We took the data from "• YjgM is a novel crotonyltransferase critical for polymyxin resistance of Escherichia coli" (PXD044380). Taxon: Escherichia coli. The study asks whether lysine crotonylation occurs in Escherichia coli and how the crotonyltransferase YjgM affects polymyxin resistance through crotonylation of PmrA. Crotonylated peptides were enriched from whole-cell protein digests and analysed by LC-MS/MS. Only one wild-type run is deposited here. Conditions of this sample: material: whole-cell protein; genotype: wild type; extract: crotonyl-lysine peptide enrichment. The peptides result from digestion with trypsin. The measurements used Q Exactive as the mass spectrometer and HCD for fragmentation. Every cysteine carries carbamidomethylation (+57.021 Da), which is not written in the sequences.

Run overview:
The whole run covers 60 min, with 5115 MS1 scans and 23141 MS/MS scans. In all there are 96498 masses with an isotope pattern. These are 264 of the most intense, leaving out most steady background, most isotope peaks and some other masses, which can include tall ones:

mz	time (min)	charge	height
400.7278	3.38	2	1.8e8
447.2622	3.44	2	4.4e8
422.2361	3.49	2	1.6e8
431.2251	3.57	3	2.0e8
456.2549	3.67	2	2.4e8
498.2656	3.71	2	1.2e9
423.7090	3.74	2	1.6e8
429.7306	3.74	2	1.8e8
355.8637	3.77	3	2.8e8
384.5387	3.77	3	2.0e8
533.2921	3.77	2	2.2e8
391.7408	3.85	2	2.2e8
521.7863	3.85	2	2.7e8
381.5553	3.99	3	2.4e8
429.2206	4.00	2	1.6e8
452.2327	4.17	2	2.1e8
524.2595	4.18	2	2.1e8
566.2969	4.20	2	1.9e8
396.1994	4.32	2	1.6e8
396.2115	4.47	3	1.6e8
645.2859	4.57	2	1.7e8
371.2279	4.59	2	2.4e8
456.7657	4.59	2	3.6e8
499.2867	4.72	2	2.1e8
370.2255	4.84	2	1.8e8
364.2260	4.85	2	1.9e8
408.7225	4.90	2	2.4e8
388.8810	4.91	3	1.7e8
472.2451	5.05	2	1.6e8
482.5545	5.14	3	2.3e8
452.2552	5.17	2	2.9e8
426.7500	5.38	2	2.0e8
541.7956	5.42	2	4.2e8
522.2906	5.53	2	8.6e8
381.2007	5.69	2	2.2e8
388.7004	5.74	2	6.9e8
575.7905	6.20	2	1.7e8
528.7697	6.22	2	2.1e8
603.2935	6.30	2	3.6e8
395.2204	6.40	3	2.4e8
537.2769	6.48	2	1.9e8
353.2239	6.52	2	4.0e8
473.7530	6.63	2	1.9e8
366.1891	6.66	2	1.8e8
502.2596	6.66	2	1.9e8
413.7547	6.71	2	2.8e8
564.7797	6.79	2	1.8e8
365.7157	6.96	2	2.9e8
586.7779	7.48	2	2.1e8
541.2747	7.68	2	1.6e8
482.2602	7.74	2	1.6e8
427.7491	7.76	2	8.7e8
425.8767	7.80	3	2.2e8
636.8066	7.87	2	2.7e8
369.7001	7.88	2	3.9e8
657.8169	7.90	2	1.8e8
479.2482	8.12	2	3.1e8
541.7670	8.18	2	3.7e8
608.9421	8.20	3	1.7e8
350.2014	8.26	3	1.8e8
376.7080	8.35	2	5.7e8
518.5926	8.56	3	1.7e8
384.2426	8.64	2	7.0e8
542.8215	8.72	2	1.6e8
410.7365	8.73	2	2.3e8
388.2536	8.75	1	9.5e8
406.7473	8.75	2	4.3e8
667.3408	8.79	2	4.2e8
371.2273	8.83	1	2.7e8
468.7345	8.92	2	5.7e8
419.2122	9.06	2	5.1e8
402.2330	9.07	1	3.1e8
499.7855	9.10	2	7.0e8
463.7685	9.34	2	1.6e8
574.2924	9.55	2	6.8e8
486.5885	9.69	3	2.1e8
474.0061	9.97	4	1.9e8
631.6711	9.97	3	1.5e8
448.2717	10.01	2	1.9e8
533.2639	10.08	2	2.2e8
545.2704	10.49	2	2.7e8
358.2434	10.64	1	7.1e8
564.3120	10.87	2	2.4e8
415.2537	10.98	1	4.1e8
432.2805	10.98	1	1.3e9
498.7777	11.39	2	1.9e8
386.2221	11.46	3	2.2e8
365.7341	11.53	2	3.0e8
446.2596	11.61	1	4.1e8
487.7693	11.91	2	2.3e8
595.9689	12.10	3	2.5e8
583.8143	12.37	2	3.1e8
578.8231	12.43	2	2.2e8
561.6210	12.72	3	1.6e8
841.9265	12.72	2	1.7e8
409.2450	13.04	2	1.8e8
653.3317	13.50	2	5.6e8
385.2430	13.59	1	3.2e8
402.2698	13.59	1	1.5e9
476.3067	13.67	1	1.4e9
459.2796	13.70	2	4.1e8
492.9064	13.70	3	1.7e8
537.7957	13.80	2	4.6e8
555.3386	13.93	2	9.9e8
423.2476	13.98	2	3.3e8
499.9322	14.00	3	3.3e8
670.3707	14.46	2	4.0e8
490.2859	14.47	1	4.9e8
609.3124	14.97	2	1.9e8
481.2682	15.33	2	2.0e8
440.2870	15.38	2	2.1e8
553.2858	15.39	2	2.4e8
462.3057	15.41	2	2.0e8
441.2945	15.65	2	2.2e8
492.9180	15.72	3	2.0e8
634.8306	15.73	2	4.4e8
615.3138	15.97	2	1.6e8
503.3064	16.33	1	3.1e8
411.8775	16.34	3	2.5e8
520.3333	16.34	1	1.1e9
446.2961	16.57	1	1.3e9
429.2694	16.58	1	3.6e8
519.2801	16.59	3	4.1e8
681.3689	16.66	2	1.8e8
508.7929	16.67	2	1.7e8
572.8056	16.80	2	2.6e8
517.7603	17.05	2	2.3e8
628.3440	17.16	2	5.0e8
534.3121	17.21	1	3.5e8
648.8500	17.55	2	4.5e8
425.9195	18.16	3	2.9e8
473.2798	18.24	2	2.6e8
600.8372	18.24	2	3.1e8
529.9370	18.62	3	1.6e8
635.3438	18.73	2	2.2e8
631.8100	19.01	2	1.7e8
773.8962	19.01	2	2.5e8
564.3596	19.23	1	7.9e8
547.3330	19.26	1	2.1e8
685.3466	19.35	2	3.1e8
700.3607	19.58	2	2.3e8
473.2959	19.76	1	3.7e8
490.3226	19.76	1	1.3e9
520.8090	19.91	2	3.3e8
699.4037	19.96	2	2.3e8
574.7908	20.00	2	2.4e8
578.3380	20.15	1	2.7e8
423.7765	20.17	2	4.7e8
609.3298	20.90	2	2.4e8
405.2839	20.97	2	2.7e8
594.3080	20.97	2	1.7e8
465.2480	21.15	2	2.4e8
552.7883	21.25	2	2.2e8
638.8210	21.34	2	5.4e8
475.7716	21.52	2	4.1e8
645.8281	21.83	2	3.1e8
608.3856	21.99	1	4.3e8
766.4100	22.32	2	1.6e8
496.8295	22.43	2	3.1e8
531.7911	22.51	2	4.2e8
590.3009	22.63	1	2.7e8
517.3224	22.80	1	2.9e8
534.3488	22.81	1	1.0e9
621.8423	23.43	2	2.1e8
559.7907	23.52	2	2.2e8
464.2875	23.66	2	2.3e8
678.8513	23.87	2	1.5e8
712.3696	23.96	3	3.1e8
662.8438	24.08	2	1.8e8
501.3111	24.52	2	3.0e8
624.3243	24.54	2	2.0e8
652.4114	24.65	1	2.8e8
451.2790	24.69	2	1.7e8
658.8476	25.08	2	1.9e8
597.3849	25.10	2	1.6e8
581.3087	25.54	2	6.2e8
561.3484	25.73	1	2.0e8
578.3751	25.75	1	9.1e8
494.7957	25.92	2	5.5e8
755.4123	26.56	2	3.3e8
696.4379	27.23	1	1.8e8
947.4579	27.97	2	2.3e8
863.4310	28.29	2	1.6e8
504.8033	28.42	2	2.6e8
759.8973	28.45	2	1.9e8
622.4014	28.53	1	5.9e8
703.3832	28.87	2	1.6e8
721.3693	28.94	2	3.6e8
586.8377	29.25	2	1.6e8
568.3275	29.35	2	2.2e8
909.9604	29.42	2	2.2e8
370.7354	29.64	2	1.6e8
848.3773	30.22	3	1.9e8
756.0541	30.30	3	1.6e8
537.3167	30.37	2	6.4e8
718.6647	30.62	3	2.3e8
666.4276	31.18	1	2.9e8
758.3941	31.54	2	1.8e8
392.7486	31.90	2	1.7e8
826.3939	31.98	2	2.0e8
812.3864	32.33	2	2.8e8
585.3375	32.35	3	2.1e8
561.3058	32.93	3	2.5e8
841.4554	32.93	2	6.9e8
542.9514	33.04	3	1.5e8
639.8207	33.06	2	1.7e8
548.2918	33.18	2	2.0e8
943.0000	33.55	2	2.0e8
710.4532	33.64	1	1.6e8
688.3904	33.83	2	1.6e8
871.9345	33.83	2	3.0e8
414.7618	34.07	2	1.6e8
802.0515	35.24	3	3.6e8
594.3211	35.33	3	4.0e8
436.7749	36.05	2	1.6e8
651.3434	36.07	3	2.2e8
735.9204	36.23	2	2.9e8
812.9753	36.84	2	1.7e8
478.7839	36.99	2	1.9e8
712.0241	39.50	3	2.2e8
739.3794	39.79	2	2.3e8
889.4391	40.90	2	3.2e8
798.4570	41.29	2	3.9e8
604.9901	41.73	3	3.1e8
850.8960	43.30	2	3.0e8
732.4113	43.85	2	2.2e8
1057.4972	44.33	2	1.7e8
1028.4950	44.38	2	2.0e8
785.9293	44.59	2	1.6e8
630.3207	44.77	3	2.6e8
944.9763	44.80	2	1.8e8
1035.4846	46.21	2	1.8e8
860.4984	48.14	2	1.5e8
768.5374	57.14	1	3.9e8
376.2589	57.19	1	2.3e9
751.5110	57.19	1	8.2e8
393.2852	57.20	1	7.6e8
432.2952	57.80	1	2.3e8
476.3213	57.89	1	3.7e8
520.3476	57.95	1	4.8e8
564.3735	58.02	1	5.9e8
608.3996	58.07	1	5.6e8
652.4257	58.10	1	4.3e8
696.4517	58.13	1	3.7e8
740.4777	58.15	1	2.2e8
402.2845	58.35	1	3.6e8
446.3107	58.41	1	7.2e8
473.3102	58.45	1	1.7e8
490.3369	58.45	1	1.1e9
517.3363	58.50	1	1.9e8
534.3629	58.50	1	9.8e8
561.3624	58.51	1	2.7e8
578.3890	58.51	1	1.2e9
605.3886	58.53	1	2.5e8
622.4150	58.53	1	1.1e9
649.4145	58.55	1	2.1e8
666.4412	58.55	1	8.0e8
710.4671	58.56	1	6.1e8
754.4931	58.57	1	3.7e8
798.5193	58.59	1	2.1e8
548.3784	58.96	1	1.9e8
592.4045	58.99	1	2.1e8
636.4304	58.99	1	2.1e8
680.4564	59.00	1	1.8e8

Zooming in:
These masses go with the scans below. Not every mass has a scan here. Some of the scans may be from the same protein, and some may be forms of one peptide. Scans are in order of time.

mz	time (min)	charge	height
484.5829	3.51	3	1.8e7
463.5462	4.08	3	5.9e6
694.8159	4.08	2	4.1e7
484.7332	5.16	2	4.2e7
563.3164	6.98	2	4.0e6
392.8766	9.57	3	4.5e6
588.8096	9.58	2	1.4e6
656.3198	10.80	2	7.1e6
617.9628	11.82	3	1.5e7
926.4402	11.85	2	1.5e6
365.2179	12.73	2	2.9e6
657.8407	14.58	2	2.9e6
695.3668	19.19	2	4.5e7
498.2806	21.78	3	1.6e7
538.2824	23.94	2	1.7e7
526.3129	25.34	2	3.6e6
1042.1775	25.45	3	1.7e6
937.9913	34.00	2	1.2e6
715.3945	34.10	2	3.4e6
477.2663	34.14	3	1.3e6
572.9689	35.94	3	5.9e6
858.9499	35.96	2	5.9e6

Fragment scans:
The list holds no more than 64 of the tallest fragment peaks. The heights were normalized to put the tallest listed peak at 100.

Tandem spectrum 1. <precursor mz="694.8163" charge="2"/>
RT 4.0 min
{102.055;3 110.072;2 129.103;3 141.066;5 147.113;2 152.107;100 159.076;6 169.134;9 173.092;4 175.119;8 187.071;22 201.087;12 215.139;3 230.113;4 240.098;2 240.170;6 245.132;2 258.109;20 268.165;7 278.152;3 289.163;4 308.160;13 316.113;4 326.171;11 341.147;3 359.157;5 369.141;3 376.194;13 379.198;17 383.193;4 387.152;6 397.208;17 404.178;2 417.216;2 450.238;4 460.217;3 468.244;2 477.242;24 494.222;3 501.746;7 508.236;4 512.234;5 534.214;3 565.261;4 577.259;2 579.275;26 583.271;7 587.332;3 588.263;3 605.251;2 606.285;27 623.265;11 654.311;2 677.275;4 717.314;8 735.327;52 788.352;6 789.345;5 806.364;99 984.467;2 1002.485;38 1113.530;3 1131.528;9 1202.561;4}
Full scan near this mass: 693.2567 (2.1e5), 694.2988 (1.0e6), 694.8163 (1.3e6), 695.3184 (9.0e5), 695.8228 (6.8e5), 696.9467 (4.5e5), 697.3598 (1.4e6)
Peptide: ADAEK[Crotonyl]AEETSNR (prob. 0.99)
From: Protein YdgH (ydgH, P76177)
Matched peaks: y7 = 806.36; y6 = 735.33; y8 = 1002.49; y5 = 606.29; y4 = 477.24; b2 = 187.07; b3 = 258.11; internal AEK[Crotonyl]-H2O = 379.20; internal AEK[Crotonyl] = 397.21; internal EK[Crotonyl]-H2O = 308.16; y3 = 376.19; internal AE = 201.09; internal EK[Crotonyl] = 326.17; y9 = 1131.53; y1 = 175.12; y6-H2O = 717.31; y8 2+ = 501.75; b5 = 583.27; internal K[Crotonyl]A = 268.17; a2 = 159.08; b4 = 387.15; y7-H2O = 788.35; internal K[Crotonyl]A-CO = 240.17; y7-NH3 = 789.35; internal DAEK[Crotonyl] = 512.23; a4 = 359.16; internal AE-CO = 173.09; y2 = 289.16; y10 = 1202.56; b5-H2O = 565.26; a3 = 230.11; internal DAE = 316.11; b4-H2O = 369.14; immonium E = 102.06; y4-NH3 = 460.22; internal AEK[Crotonyl]A = 468.24; y8-H2O = 984.47; b3-H2O = 240.10; b6 = 654.31

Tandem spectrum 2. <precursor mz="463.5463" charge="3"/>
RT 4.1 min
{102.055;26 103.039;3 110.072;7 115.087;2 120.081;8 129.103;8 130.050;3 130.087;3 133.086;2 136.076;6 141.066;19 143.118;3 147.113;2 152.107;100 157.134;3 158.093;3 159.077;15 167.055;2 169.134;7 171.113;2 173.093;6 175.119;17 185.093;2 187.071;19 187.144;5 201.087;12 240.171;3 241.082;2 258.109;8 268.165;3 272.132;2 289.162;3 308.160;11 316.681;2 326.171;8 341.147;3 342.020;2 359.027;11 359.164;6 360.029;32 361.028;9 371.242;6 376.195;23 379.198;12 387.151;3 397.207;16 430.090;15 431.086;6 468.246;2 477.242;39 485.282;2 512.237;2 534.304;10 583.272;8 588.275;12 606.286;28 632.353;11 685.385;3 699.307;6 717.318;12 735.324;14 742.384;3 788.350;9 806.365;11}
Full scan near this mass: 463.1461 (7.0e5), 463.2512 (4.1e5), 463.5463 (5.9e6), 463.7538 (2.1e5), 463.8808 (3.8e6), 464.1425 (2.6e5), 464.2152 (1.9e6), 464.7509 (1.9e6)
Same neutral mass as scan 1, in a different charge state and at about the same time. Shared peaks include scan 1's b5, y1, y2, y3, y4, y5, y6 and y7.
Peptide: ADAEK[Crotonyl]AEETSNR (prob. 0.99)
From: Protein YdgH (ydgH, P76177)
Matched peaks: y4 = 477.24; y5 = 606.29; immonium E = 102.06; y3 = 376.20; b2 = 187.07; y1 = 175.12; internal AEK[Crotonyl] = 397.21; a2 = 159.08; y6 = 735.32; y6-H2O = 717.32; y5-H2O = 588.28; internal AEK[Crotonyl]-H2O = 379.20; y7 = 806.37; y7-H2O = 788.35; b3 = 258.11; b5 = 583.27; y3-NH3 = 359.16; y2 = 289.16; y1-NH3 = 158.09; b4 = 387.15; internal AEK[Crotonyl]A = 468.25; y2-NH3 = 272.13; internal DAEK[Crotonyl] = 512.24

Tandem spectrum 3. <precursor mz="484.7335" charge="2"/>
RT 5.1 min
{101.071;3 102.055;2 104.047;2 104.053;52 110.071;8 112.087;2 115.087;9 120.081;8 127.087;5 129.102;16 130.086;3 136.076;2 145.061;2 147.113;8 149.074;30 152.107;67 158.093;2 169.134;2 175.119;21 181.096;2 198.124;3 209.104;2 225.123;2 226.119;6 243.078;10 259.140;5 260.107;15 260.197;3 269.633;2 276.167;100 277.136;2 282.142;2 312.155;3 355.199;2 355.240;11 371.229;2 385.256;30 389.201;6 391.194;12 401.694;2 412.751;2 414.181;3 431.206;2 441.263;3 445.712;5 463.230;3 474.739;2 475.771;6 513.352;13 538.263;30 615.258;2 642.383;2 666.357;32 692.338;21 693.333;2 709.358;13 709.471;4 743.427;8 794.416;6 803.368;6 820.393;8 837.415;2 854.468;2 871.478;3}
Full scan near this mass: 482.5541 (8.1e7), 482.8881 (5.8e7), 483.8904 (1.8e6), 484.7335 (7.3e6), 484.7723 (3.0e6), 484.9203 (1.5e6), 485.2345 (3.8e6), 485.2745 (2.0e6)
Peptide: MQGAAYATR (prob. 0.45); or none of these (prob. 0.55)
From: Flagellum-specific ATP synthase (fliI, P52612), if the peptide is right
Matched peaks: y2 = 276.17; immonium M = 104.05; y1 = 175.12; y7-NH3 = 692.34; b2 = 260.11; y7 = 709.36; b2-NH3 = 243.08; y8-NH3 = 820.39; y2-NH3 = 259.14; immonium Q = 101.07; y8 = 837.42; immonium R-NH3 = 112.09; y1-NH3 = 158.09; immonium Y = 136.08

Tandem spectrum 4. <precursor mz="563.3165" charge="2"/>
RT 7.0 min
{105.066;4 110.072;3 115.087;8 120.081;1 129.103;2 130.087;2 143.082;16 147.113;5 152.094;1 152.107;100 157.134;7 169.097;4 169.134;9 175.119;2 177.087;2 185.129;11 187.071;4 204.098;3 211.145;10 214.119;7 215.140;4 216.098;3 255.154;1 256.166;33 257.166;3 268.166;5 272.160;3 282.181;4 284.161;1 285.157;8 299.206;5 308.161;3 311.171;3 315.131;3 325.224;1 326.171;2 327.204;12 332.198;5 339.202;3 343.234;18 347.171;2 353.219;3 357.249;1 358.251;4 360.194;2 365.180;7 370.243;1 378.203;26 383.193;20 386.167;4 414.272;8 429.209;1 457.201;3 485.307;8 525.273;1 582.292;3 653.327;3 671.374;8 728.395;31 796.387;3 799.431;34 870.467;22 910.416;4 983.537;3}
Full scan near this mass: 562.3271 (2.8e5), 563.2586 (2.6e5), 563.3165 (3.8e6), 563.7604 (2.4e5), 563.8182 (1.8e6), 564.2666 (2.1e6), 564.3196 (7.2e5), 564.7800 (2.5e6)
Peptide: AALAAGGEAAK[Crotonyl]K (prob. 0.98)
From: Protein YdgH (ydgH, P76177)
Matched peaks: y8 = 799.43; b3 = 256.17; y7 = 728.40; y9 = 870.47; y2 = 343.23; b2 = 143.08; b4 = 327.20; y4 = 485.31; y3 = 414.27; y6 = 671.37; a2 = 115.09; a4 = 299.21; y1 = 147.11; internal AAK[Crotonyl] = 339.20; internal AGGE = 315.13; y1-NH3 = 130.09; y1-H2O = 129.10; y2-H2O = 325.22

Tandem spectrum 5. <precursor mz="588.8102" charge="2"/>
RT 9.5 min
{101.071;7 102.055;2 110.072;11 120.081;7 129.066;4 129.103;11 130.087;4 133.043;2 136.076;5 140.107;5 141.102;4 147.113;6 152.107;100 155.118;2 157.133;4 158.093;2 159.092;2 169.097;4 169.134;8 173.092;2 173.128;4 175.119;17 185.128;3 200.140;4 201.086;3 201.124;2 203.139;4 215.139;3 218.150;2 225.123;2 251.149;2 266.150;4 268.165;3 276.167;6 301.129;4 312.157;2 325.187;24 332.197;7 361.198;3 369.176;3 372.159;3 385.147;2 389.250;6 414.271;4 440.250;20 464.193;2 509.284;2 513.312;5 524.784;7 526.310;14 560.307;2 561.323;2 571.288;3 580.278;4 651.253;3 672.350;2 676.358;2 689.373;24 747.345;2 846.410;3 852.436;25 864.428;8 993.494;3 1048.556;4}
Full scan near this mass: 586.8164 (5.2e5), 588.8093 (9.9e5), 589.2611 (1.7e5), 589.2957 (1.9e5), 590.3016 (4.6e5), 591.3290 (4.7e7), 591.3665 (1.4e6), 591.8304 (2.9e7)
Peptide: GAK[Crotonyl]YYHITR (prob. 0.99)
From: Protein YdgH (ydgH, P76177)
Matched peaks: y6 = 852.44; b3 = 325.19; y5 = 689.37; y1 = 175.12; y4 = 526.31; immonium H = 110.07; y7 2+ = 524.78; a2 = 101.07; y2 = 276.17; y3 = 389.25; immonium Y = 136.08; y7 = 1048.56; b2 = 129.07; internal YYH = 464.19; y1-NH3 = 158.09; y5-NH3 = 672.35; y8 2+ = 560.31; y4-NH3 = 509.28

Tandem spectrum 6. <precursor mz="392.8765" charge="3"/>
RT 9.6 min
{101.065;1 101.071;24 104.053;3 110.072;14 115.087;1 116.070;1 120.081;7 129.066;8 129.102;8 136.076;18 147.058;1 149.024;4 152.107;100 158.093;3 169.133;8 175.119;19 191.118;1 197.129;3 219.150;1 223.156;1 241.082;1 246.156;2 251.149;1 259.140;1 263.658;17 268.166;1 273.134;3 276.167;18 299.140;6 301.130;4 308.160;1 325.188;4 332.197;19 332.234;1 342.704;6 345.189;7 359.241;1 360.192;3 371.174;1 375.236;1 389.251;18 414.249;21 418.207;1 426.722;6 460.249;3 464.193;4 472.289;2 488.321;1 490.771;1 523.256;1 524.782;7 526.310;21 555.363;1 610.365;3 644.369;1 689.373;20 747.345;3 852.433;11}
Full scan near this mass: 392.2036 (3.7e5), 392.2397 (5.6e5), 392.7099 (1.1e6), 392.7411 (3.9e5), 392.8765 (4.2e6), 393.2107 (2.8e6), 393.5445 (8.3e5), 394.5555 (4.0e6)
The same neutral mass as scan 5, in a different charge state and at about the same time. The peaks in common include that scan's b3, y1, y2, y3, y4, y5, y6 and y7 2+.
Peptide: GAK[Crotonyl]YYHITR (prob. 0.99)
From: Protein YdgH (ydgH, P76177)
Matched peaks: a2 = 101.07; y4 = 526.31; y5 = 689.37; y1 = 175.12; internal K[Crotonyl]Y-CO = 332.20; immonium Y = 136.08; y2 = 276.17; y3 = 389.25; y4 2+ = 263.66; immonium H = 110.07; y6 = 852.43; b2 = 129.07; y5 2+ = 345.19; y7 2+ = 524.78; y6 2+ = 426.72; internal YH = 301.13; internal YYH = 464.19; b3 = 325.19; y1-NH3 = 158.09; internal K[Crotonyl]Y = 360.19; internal YH-CO = 273.13; internal HI-CO = 223.16; internal AK[Crotonyl] = 268.17; y2-NH3 = 259.14; b3-NH3 = 308.16; internal K[Crotonyl]YY = 523.26; y6-NH3 2+ = 418.21; internal HI = 251.15

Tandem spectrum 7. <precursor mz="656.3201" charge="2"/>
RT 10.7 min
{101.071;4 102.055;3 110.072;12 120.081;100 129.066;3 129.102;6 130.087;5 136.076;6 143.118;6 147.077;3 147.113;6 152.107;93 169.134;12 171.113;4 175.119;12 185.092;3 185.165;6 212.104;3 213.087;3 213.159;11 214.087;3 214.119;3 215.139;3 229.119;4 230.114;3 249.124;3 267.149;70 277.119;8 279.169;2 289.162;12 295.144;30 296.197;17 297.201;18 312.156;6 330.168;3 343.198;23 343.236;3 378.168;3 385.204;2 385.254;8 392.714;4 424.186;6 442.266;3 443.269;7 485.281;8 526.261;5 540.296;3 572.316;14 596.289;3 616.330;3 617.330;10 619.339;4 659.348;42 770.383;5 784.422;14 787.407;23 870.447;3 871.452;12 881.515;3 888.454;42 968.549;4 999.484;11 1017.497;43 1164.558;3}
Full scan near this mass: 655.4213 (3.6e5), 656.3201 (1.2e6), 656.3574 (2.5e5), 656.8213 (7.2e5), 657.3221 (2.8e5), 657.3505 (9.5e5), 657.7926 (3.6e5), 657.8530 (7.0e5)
Peptide: FFETQSSK[Crotonyl]GGR (prob. 0.99)
From: Protein YdgH (ydgH, P76177)
Matched peaks: immonium F = 120.08; a2 = 267.15; y9 = 1017.50; y8 = 888.45; y6 = 659.35; b2 = 295.14; y7 = 787.41; y5 = 572.32; y1 = 175.12; y3 = 289.16; y9-H2O = 999.48; y4 = 485.28; internal FE = 277.12; b3 = 424.19; y7-NH3 = 770.38; immonium Q = 101.07; immonium E = 102.06; internal TQ = 230.11; y10 = 1164.56; internal TQ-H2O = 212.10; internal FE-CO = 249.12; internal FET = 378.17; y8-H2O = 870.45; y7-H2O 2+ = 385.20

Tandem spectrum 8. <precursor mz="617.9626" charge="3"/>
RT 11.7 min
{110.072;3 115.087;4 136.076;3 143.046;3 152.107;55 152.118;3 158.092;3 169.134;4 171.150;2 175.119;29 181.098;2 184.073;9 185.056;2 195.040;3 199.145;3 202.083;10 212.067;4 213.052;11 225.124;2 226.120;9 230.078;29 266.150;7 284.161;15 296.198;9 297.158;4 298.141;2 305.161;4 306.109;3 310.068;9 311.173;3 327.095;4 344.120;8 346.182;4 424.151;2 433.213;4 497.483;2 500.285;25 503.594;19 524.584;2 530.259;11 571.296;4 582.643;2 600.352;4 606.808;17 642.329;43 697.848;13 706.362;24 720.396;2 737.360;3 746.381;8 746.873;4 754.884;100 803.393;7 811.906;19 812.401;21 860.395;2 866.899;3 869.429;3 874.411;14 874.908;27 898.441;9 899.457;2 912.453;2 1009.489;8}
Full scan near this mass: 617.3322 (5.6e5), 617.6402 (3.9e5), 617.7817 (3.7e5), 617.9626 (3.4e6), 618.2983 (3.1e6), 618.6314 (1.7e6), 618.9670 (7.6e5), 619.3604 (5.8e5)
Peptide: NDNPQAASRPWDK[Crotonyl]ER (prob. 0.99)
From: 3-oxoacyl-[acyl-carrier-protein] synthase 2 (fabF, P0AAI7)
Matched peaks: y12 2+ = 754.88; y10 2+ = 642.33; y1 = 175.12; b2 = 230.08; y3 = 500.29; y11 2+ = 706.36; y13 2+ 13C = 812.40; y13 2+ = 811.91; y12 3+ = 503.59; y9 2+ = 606.81; y11-NH3 2+ = 697.85; b2-NH3 = 213.05; a2 = 202.08; y6 = 898.44; internal PQ = 226.12; b3 = 344.12; y12-NH3 2+ = 746.38; y13-NH3 2+ = 803.39; y8 2+ = 571.30; b3-NH3 = 327.10; internal PQA = 297.16; b2-H2O = 212.07; y14 2+ = 869.43; y1-NH3 = 158.09; b4-NH3 = 424.15

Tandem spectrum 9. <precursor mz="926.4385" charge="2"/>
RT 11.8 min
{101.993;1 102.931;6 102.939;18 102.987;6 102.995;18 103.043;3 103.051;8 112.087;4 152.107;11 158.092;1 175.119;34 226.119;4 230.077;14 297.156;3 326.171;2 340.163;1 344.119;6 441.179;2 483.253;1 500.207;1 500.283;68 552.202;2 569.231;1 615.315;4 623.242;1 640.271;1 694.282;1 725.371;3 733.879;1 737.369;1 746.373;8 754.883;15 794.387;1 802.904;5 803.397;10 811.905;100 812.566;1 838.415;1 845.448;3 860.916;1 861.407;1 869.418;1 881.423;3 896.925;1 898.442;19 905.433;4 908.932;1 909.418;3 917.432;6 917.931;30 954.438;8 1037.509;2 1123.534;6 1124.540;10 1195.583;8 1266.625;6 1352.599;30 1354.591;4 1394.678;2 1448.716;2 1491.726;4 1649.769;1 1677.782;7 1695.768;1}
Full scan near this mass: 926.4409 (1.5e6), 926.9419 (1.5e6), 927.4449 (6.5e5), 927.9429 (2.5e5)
Same neutral mass as scan 8, at another charge and at about the same time. Recurring here: that scan's b2, b3, y1, y3, y6, y12 2+, y13 2+ and y14 2+.
Peptide: NDNPQAASRPWDK[Crotonyl]ER (prob. 0.99)
From: 3-oxoacyl-[acyl-carrier-protein] synthase 2 (fabF, P0AAI7)
Matched peaks: y13 2+ = 811.91; y3 = 500.28; y1 = 175.12; precursor-NH3 2+ = 917.93; b12 = 1352.60; y6 = 898.44; y12 2+ = 754.88; b2 = 230.08; y13-NH3 2+ = 803.40; y8-NH3 = 1124.54; b9 = 954.44; y9-NH3 = 1195.58; y12-NH3 2+ = 746.37; precursor-H2O 2+ = 917.43; y10-NH3 = 1266.63; b3 = 344.12; y13-H2O 2+ = 802.90; internal PQ = 226.12; y4 = 615.32; immonium R-NH3 = 112.09; y12-NH3 = 1491.73; internal PQA = 297.16; y6-NH3 = 881.42; b5-NH3 = 552.20; internal K[Crotonyl]E = 326.17; y11-NH3 = 1394.68; y7-NH3 = 1037.51; b6 = 640.27; internal NPQ = 340.16; y3-NH3 = 483.25; y1-NH3 = 158.09; b5 = 569.23; b6-NH3 = 623.24; b7-NH3 = 694.28; y14 2+ = 869.42

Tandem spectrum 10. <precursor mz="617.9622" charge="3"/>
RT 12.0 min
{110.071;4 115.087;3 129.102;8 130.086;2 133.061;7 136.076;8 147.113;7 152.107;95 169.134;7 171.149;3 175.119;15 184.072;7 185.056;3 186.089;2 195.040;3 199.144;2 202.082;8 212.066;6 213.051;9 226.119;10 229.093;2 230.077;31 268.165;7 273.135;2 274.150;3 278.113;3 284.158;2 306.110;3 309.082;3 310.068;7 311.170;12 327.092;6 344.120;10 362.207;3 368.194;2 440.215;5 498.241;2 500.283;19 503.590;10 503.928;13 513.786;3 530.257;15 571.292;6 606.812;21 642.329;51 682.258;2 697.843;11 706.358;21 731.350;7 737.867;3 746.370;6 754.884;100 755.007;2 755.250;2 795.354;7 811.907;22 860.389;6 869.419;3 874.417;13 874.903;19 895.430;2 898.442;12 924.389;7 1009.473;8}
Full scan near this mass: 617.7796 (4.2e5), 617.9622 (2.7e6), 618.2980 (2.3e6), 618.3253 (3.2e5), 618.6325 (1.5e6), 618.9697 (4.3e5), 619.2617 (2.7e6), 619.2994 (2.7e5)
Same precursor as scan 8 and at about the same time. Shared peaks include scan 8's y8 2+, y9 2+, y10 2+, y11 2+, y12 2+, y12 3+, y13 2+ and y14 2+.
Peptide: NDNPQAASRPWDK[Crotonyl]ER (prob. 0.99)
From: 3-oxoacyl-[acyl-carrier-protein] synthase 2 (fabF, P0AAI7)
Matched peaks: y12 2+ = 754.88; y10 2+ = 642.33; b2 = 230.08; y13 2+ = 811.91; y11 2+ = 706.36; y9 2+ = 606.81; y3 = 500.28; y1 = 175.12; y12 3+ 13C = 503.93; y6 = 898.44; y11-NH3 2+ = 697.84; y12 3+ = 503.59; internal PQ = 226.12; b3 = 344.12; b2-NH3 = 213.05; a2 = 202.08; b2-H2O = 212.07; b3-NH3 = 327.09; y12-NH3 2+ = 746.37; y8 2+ = 571.29; y14 2+ = 869.42; internal PQAA = 368.19

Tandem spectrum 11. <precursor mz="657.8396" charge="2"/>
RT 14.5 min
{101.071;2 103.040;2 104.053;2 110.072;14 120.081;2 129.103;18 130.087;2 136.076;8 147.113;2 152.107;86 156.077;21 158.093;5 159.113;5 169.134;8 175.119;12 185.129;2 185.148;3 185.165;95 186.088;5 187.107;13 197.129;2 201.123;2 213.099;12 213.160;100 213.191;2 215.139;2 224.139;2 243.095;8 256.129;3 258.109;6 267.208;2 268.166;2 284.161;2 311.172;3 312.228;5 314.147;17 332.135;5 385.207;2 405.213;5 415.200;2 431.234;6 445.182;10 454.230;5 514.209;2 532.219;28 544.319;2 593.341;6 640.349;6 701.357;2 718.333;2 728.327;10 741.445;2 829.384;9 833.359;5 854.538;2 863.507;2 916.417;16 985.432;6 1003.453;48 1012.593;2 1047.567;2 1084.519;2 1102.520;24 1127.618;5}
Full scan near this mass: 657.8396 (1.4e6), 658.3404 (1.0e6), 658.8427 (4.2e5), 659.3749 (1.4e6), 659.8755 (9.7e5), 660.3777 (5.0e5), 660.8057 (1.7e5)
Peptide: VLVSSTK[Crotonyl]SMTGH (prob. 0.90)
From: 3-oxoacyl-[acyl-carrier-protein] synthase 2 (fabF, P0AAI7)
Matched peaks: b2 = 213.16; a2 = 185.17; y9 = 1003.45; y5 = 532.22; y10 = 1102.52; y1 = 156.08; y3 = 314.15; y8 = 916.42; immonium H = 110.07; internal VS = 187.11; y2 = 213.10; y4 = 445.18; y6 = 728.33; y7 = 829.38; y9-H2O = 985.43; b3 = 312.23; internal VS-CO = 159.11; y10-H2O = 1084.52; immonium M = 104.05; internal K[Crotonyl]S = 284.16; y7 2+ = 415.20; y5-H2O = 514.21; internal STK[Crotonyl] = 385.21

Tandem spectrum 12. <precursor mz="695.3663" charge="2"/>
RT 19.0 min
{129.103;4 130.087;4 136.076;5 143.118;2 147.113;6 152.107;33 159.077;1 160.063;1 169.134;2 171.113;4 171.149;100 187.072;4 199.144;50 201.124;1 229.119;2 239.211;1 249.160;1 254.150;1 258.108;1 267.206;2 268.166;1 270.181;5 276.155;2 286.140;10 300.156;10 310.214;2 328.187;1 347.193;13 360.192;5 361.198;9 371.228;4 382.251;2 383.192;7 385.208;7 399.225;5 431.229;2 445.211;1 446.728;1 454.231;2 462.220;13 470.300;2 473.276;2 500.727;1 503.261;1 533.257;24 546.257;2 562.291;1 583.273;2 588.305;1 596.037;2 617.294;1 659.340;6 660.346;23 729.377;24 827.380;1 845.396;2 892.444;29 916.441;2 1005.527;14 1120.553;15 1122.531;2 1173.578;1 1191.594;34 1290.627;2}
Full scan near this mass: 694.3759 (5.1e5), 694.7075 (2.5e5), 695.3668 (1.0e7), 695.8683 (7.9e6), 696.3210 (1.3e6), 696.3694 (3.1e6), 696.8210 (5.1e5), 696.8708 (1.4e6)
Peptide: VVADLYK[Crotonyl]ADAEK (prob. 0.99)
From: Protein YdgH (ydgH, P76177)
Matched peaks: a2 = 171.15; b2 = 199.14; y10 = 1191.59; y7 = 892.44; y5 = 533.26; y6 = 729.38; y9 = 1120.55; y8 = 1005.53; y3 = 347.19; y4 = 462.22; internal ADL = 300.16; internal VAD = 286.14; internal K[Crotonyl]AD = 383.19; b4 = 385.21; y1 = 147.11; immonium Y = 136.08; internal YK[Crotonyl] = 360.19; internal VADL = 399.23; b3 = 270.18; internal AD = 187.07; y1-H2O = 129.10; y1-NH3 = 130.09; internal VA = 171.11; internal LYK[Crotonyl] = 473.28; internal K[Crotonyl]ADA = 454.23; y2 = 276.16; internal VA-CO = 143.12; internal YK[Crotonyl]AD = 546.26; internal YK[Crotonyl]A = 431.23; internal DL = 229.12; internal K[Crotonyl]A = 268.17; y10-H2O = 1173.58; internal AD-CO = 159.08; internal ADA = 258.11; y7 2+ = 446.73; internal DL-CO = 201.12; internal DLYK[Crotonyl] = 588.31

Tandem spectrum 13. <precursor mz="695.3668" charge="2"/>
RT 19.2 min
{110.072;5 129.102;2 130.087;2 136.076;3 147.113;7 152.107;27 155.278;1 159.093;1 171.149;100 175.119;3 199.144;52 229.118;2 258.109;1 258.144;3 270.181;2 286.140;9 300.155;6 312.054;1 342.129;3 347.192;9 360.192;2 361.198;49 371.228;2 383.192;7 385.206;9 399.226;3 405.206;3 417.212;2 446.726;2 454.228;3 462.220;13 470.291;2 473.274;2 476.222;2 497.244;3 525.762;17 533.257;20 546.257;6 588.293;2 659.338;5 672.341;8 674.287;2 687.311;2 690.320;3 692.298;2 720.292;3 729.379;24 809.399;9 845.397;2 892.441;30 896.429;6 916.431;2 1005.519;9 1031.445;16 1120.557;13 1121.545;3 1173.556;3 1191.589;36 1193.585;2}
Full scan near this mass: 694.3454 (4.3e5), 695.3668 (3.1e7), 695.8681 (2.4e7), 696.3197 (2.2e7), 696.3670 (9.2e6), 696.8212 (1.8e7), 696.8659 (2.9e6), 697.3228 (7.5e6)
The same precursor as scan 12 and at about the same time. The peaks in common include scan 12's y4, y5, y6, y7, y7 2+, y8, y9 and y10.
Peptide: VVADLYK[Crotonyl]ADAEK (prob. 0.99)
From: Protein YdgH (ydgH, P76177)
Matched peaks: a2 = 171.15; b2 = 199.14; y10 = 1191.59; y7 = 892.44; y6 = 729.38; y5 = 533.26; y9 = 1120.56; y4 = 462.22; b4 = 385.21; y8 = 1005.52; internal VAD = 286.14; y3 = 347.19; y1 = 147.11; internal K[Crotonyl]AD = 383.19; internal ADL = 300.16; internal YK[Crotonyl]AD = 546.26; immonium Y = 136.08; internal K[Crotonyl]ADA = 454.23; internal VADL = 399.23; y2-H2O = 258.14; internal YK[Crotonyl] = 360.19; internal LYK[Crotonyl] = 473.27; internal DL = 229.12; y7 2+ = 446.73; y1-H2O = 129.10; b3 = 270.18; y1-NH3 = 130.09; internal ADA = 258.11

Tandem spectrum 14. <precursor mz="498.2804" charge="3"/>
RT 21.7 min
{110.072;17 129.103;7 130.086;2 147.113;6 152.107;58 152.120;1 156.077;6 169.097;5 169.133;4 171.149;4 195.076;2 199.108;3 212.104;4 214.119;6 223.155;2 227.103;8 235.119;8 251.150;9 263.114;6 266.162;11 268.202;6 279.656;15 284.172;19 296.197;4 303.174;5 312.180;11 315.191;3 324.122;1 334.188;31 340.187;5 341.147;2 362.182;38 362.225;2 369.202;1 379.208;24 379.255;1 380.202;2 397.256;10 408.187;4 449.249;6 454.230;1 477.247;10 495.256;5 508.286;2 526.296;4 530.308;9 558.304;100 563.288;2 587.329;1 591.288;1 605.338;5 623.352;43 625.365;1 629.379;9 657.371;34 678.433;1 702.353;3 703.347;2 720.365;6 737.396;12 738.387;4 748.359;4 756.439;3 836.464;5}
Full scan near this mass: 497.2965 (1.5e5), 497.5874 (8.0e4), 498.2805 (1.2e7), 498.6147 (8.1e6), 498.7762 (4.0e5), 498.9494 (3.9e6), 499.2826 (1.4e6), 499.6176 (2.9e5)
Peptide: unknown

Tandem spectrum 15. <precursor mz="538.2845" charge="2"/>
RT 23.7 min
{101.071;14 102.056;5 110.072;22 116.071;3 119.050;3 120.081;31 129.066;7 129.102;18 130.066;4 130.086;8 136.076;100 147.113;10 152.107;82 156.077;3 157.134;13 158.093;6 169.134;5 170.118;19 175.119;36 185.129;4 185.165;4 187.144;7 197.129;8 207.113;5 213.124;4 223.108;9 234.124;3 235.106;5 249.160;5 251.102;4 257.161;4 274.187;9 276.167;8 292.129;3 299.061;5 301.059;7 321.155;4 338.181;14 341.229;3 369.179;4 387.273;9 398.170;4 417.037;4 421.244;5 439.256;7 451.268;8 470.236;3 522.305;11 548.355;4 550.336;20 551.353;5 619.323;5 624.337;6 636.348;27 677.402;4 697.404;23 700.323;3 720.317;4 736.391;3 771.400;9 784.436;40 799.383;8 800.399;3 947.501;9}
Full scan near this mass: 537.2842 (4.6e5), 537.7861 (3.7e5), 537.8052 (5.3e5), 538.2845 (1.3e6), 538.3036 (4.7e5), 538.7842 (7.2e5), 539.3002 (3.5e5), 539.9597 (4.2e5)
Peptide: GAYSFYIVR (prob. 0.99)
From: Protein YdgH (ydgH, P76177)
Matched peaks: immonium Y = 136.08; y6 = 784.44; y1 = 175.12; immonium F = 120.08; y5 = 697.40; y4 = 550.34; a2 = 101.07; y2 = 274.19; y3 = 387.27; internal YS-CO = 223.11; y7 = 947.50; b2 = 129.07; y1-NH3 = 158.09; internal AY-CO = 207.11; internal AY = 235.11; internal YS = 251.10; y2-NH3 = 257.16; internal YSF = 398.17; b3 = 292.13

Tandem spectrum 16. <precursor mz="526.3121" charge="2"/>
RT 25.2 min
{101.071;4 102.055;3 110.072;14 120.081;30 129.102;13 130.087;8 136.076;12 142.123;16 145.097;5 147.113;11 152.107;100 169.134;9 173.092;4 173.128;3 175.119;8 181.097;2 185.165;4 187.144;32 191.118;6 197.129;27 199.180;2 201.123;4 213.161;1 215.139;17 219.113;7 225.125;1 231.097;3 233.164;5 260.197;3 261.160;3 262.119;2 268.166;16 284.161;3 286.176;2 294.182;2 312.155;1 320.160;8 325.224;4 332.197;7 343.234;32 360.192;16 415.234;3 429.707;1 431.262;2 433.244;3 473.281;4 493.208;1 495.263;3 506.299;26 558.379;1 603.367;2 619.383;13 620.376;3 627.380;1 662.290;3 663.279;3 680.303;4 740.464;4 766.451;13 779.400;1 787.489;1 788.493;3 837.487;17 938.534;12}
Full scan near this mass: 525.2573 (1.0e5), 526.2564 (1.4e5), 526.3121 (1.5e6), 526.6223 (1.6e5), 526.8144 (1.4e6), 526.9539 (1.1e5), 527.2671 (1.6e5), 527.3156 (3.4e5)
Peptide: ITAFIYK[Crotonyl]K (prob. 0.99)
From: Protein YdgH (ydgH, P76177)
Matched peaks: y2 = 343.23; a2 = 187.14; immonium F = 120.08; b2-H2O = 197.13; y3 = 506.30; y6 = 837.49; b2 = 215.14; b3-H2O = 268.17; internal YK[Crotonyl] = 360.19; y1-H2O = 129.10; y4 = 619.38; y5 = 766.45; immonium Y = 136.08; y7 = 938.53; y1 = 147.11; internal TAF = 320.16; y1-NH3 = 130.09; internal AF = 219.11; internal AFI = 332.20; internal AF-CO = 191.12; internal TA-CO = 145.10; internal FI-CO = 233.16; internal TA = 173.09; y2-H2O = 325.22; internal FI = 261.16; internal AFIY = 495.26; b4 = 433.24; b4-H2O = 415.23; b3 = 286.18

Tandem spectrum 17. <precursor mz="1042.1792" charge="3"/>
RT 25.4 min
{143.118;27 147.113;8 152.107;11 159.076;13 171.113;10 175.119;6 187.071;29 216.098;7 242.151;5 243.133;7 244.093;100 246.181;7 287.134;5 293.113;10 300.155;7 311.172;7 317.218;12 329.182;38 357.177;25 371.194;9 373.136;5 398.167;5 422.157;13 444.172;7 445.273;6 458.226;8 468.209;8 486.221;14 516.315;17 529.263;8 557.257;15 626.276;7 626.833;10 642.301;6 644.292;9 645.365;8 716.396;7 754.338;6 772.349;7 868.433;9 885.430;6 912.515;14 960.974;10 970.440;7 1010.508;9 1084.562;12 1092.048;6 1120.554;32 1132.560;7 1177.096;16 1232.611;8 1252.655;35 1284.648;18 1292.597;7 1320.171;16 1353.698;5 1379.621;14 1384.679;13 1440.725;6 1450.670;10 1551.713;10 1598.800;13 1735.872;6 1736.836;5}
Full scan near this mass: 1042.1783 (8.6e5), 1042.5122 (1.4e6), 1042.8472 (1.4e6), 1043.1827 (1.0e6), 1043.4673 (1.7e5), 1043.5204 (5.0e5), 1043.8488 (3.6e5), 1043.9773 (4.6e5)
Peptide: DAGIEASQIGYVNAHGTSTPAGDK[Crotonyl]AEAQAVK (prob. 0.99)
From: 3-oxoacyl-[acyl-carrier-protein] synthase 2 (fabF, P0AAI7)
Matched peaks: b3 = 244.09; a4 = 329.18; y12 = 1252.66; y22 2+ = 1120.55; b2 = 187.07; internal GI-CO = 143.12; b4 = 357.18; y25 2+ = 1284.65; y5 = 516.32; y23 2+ = 1177.10; y26 2+ = 1320.17; b6 = 557.26; y8 = 912.52; b5 = 486.22; a2 = 159.08; y16 = 1598.80; y27 2+ = 1384.68; y10 = 1084.56; y3 = 317.22; y12 2+ = 626.83; y19 2+ = 960.97; internal GI = 171.11; y17 2+ = 868.43; internal AGIE = 371.19; y20 2+ = 1010.51; b7 = 644.29; y1 = 147.11; b5-H2O = 468.21; y24-NH3 2+ = 1232.61; a6 = 529.26; a5 = 458.23; y6 = 645.37; internal GIE = 300.16; internal IE = 243.13; y2 = 246.18; a3 = 216.10; b8 = 772.35; b7-H2O = 626.28; y7 = 716.40; y14 = 1440.73; y17 = 1735.87; y4 = 445.27; b9 = 885.43; y21 2+ = 1092.05; b8-H2O = 754.34; internal ASQ = 287.13; y13 = 1353.70; internal QI = 242.15

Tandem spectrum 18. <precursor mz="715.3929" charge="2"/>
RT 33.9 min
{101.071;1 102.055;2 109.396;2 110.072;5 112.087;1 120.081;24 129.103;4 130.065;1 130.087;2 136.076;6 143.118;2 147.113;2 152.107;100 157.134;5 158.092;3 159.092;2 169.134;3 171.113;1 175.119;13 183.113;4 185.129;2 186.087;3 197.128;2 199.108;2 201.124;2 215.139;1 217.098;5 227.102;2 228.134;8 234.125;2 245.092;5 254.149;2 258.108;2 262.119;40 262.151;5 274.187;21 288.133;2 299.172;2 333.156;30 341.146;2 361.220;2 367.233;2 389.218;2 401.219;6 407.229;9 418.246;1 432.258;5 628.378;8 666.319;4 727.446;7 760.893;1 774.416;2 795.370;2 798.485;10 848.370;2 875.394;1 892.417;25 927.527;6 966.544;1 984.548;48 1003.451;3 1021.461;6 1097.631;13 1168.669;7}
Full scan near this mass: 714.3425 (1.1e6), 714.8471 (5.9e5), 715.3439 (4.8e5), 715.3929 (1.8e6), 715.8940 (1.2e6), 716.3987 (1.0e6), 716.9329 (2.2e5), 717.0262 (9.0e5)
Peptide: FNAIGEAVK[Crotonyl]AVSR (prob. 0.99)
From: Protein YdgH (ydgH, P76177)
Matched peaks: y9 = 984.55; b2 = 262.12; b3 = 333.16; immonium F = 120.08; y1 = 175.12; y10 = 1097.63; y7 = 798.49; y5 = 628.38; y11 = 1168.67; y6 = 727.45; y8 = 927.53; y4 = 432.26; y2 = 262.15; b2-NH3 = 245.09; internal AI-CO = 157.13; y1-NH3 = 158.09; internal NA = 186.09; immonium E = 102.06; internal AVK[Crotonyl] = 367.23; internal AI = 185.13; y3 = 361.22; a2 = 234.13; internal NAI = 299.17; internal GEA = 258.11; internal IG-CO = 143.12; y9-H2O = 966.54; immonium R-NH3 = 112.09; internal IG = 171.11

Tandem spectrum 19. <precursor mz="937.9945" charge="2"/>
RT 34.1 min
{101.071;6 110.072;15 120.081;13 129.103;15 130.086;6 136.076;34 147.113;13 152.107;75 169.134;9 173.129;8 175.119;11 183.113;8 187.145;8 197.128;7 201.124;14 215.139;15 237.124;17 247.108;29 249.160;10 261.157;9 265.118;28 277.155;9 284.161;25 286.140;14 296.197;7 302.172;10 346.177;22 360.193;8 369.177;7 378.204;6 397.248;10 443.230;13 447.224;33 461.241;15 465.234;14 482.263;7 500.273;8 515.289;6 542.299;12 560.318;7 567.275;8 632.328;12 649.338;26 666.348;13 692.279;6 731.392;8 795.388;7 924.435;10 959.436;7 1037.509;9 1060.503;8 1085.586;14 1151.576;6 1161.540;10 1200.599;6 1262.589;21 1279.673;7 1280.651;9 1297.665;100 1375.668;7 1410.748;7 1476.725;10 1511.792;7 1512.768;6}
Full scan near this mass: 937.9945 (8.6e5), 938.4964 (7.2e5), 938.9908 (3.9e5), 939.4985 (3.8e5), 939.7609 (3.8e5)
Peptide: YTVTLPDGTK[Crotonyl]VEELNK (prob. 0.99)
From: Protein YdgH (ydgH, P76177)
Matched peaks: y11 = 1297.67; immonium Y = 136.08; b4-H2O = 447.22; b2-H2O = 247.11; b2 = 265.12; y11 2+ = 649.34; internal TVT-H2O = 284.16; b3-H2O = 346.18; a2 = 237.12; internal TL = 215.14; y1-H2O = 129.10; internal TV = 201.12; y9 = 1085.59; b4 = 465.23; internal PDGTK[Crotonyl]V = 666.35; y1 = 147.11; y5 = 632.33; internal TVT = 302.17; y11-NH3 = 1280.65; y2 = 261.16; internal TV-CO = 173.13; internal PDGTK[Crotonyl] = 567.28; internal TL-CO = 187.15; internal TV-H2O = 183.11; y6 = 731.39; y13 = 1511.79; internal TL-H2O = 197.13; internal K[Crotonyl]V = 296.20; y12 = 1410.75; y1-NH3 = 130.09; y10 = 1200.60

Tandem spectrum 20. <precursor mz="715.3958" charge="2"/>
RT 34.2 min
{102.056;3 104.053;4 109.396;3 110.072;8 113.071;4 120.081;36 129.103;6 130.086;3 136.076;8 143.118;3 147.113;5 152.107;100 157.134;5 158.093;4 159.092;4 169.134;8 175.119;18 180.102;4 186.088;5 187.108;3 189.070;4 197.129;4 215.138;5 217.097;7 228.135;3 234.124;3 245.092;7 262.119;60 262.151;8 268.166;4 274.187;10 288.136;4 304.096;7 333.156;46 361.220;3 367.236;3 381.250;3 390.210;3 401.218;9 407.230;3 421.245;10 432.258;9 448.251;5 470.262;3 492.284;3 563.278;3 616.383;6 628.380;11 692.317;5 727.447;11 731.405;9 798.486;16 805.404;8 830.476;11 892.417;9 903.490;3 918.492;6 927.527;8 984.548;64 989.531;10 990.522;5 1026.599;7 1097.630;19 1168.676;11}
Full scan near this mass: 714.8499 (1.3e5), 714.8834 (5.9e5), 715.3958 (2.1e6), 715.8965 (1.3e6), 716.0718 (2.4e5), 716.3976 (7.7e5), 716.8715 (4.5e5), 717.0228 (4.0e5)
The same precursor as scan 18 and at about the same time. Shared peaks include scan 18's y4, y5, y6, y7, y8, y9, y10 and y11.
Peptide: FNAIGEAVK[Crotonyl]AVSR (prob. 0.99)
From: Protein YdgH (ydgH, P76177)
Matched peaks: y9 = 984.55; b2 = 262.12; b3 = 333.16; immonium F = 120.08; y10 = 1097.63; y1 = 175.12; y7 = 798.49; y11 = 1168.68; y5 = 628.38; y6 = 727.45; y4 = 432.26; y8 = 927.53; y2 = 262.15; b2-NH3 = 245.09; internal NA = 186.09; internal K[Crotonyl]A = 268.17; y1-NH3 = 158.09; internal VS = 187.11; immonium E = 102.06; y3 = 361.22; internal AVK[Crotonyl] = 367.24; a2 = 234.12

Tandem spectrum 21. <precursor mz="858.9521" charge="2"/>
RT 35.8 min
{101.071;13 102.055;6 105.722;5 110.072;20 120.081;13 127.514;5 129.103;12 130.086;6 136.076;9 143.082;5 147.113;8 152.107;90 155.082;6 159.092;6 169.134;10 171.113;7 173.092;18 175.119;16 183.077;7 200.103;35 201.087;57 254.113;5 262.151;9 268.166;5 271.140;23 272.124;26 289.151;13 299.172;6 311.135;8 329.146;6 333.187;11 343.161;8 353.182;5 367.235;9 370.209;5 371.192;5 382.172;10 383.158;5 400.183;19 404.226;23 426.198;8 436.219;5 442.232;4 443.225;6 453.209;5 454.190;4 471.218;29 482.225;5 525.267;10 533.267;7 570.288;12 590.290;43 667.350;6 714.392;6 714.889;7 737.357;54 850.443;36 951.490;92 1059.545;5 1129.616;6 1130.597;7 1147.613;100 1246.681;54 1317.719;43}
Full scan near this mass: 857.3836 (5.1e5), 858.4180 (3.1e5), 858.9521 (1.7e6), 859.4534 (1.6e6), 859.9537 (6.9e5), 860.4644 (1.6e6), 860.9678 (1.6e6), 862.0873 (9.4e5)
Peptide: AEAQAVK[Crotonyl]TIFGEAASR (prob. 0.99)
From: 3-oxoacyl-[acyl-carrier-protein] synthase 2 (fabF, P0AAI7)
Matched peaks: y10 = 1147.61; y9 = 951.49; b2 = 201.09; y7 = 737.36; y11 = 1246.68; y12 = 1317.72; y6 = 590.29; y8 = 850.44; internal AQ = 200.10; b5 = 471.22; b3 = 272.12; y4 = 404.23; internal AQA = 271.14; b4 = 400.18; a2 = 173.09; y1 = 175.12; immonium Q = 101.07; immonium F = 120.08; b6 = 570.29; y3 = 333.19; b4-H2O = 382.17; y2 = 262.15; internal AVK[Crotonyl] = 367.24; internal EAQ-H2O = 311.14; internal AV = 171.11; y5 = 533.27; b2-H2O = 183.08; y13-H2O 2+ 13C = 714.89; internal QAV = 299.17; y13-H2O 2+ = 714.39; internal EAQ = 329.15; a5 = 443.23; immonium E = 102.06; b4-NH3 = 383.16; b3-H2O = 254.11; internal AA = 143.08; internal AQAV = 370.21; b5-H2O = 453.21; b5-NH3 = 454.19

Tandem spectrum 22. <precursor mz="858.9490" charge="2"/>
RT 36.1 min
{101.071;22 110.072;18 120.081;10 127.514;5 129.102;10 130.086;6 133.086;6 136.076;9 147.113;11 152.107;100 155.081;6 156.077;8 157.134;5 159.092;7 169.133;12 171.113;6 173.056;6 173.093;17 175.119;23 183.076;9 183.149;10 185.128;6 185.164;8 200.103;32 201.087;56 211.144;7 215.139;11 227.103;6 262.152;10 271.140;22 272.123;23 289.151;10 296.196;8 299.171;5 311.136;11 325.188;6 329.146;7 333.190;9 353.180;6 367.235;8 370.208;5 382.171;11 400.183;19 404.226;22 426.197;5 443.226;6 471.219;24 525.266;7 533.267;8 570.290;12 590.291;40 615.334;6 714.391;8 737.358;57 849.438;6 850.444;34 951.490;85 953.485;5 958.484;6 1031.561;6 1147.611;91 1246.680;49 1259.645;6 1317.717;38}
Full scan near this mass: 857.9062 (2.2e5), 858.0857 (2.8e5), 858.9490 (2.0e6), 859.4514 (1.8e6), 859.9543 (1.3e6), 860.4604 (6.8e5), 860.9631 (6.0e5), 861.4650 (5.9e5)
The same precursor as scan 21 and at about the same time. Recurring here: scan 21's y5, y6, y7, y8, y9, y10, y11 and y12.
Peptide: AEAQAVK[Crotonyl]TIFGEAASR (prob. 0.99)
From: 3-oxoacyl-[acyl-carrier-protein] synthase 2 (fabF, P0AAI7)
Matched peaks: y10 = 1147.61; y9 = 951.49; y7 = 737.36; b2 = 201.09; y11 = 1246.68; y6 = 590.29; y12 = 1317.72; y8 = 850.44; internal AQ = 200.10; b5 = 471.22; y1 = 175.12; b3 = 272.12; immonium Q = 101.07; internal AQA = 271.14; y4 = 404.23; b4 = 400.18; a2 = 173.09; b6 = 570.29; internal EAQ-H2O = 311.14; b4-H2O = 382.17; internal TI = 215.14; y2 = 262.15; immonium F = 120.08; y3 = 333.19; b2-H2O = 183.08; internal AVK[Crotonyl] = 367.24; y5 = 533.27; internal VK[Crotonyl] = 296.20; y13-H2O 2+ = 714.39; internal EAQ = 329.15; y11-NH3 2+ = 615.33; internal AV = 171.11; a5 = 443.23; internal QAV = 299.17; internal AQAV = 370.21

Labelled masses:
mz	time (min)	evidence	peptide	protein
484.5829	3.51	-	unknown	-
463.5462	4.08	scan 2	ADAEK[Crotonyl]AEETSNR	ydgH
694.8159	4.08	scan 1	ADAEK[Crotonyl]AEETSNR	ydgH
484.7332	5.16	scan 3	MQGAAYATR (only a guess)	fliI, if the peptide is right
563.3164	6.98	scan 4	AALAAGGEAAK[Crotonyl]K	ydgH
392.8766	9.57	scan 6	GAK[Crotonyl]YYHITR	ydgH
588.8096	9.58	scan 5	GAK[Crotonyl]YYHITR	ydgH
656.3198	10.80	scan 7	FFETQSSK[Crotonyl]GGR	ydgH
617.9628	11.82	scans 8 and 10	NDNPQAASRPWDK[Crotonyl]ER	fabF
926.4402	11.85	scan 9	NDNPQAASRPWDK[Crotonyl]ER	fabF
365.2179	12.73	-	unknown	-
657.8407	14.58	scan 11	VLVSSTK[Crotonyl]SMTGH	fabF
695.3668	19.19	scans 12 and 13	VVADLYK[Crotonyl]ADAEK	ydgH
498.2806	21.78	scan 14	unknown	-
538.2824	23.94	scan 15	GAYSFYIVR	ydgH
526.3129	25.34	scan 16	ITAFIYK[Crotonyl]K	ydgH
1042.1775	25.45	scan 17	DAGIEASQIGYVNAHGTSTPAGDK[Crotonyl]AEAQAVK	fabF
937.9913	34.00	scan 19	YTVTLPDGTK[Crotonyl]VEELNK	ydgH
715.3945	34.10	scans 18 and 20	FNAIGEAVK[Crotonyl]AVSR	ydgH
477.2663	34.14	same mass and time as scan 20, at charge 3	FNAIGEAVK[Crotonyl]AVSR	ydgH
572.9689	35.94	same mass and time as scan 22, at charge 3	AEAQAVK[Crotonyl]TIFGEAASR	fabF
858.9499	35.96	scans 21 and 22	AEAQAVK[Crotonyl]TIFGEAASR	fabF

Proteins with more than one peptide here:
- Scans 1, 2, 4, 5, 6, 7, 12, 13, 15, 16, 18, 19 and 20: 9 peptides of Protein YdgH (ydgH, P76177). These scans cover residues 46-58, 84-102, 148-156, 168-175, 197-208, 227-253 and 289-297 of its 314 residues.
- Scans 8, 9, 10, 11, 17, 21 and 22: 4 peptides of 3-oxoacyl-[acyl-carrier-protein] synthase 2 (fabF, P0AAI7). These scans cover residues 213-227 and 290-341 of its 413 residues.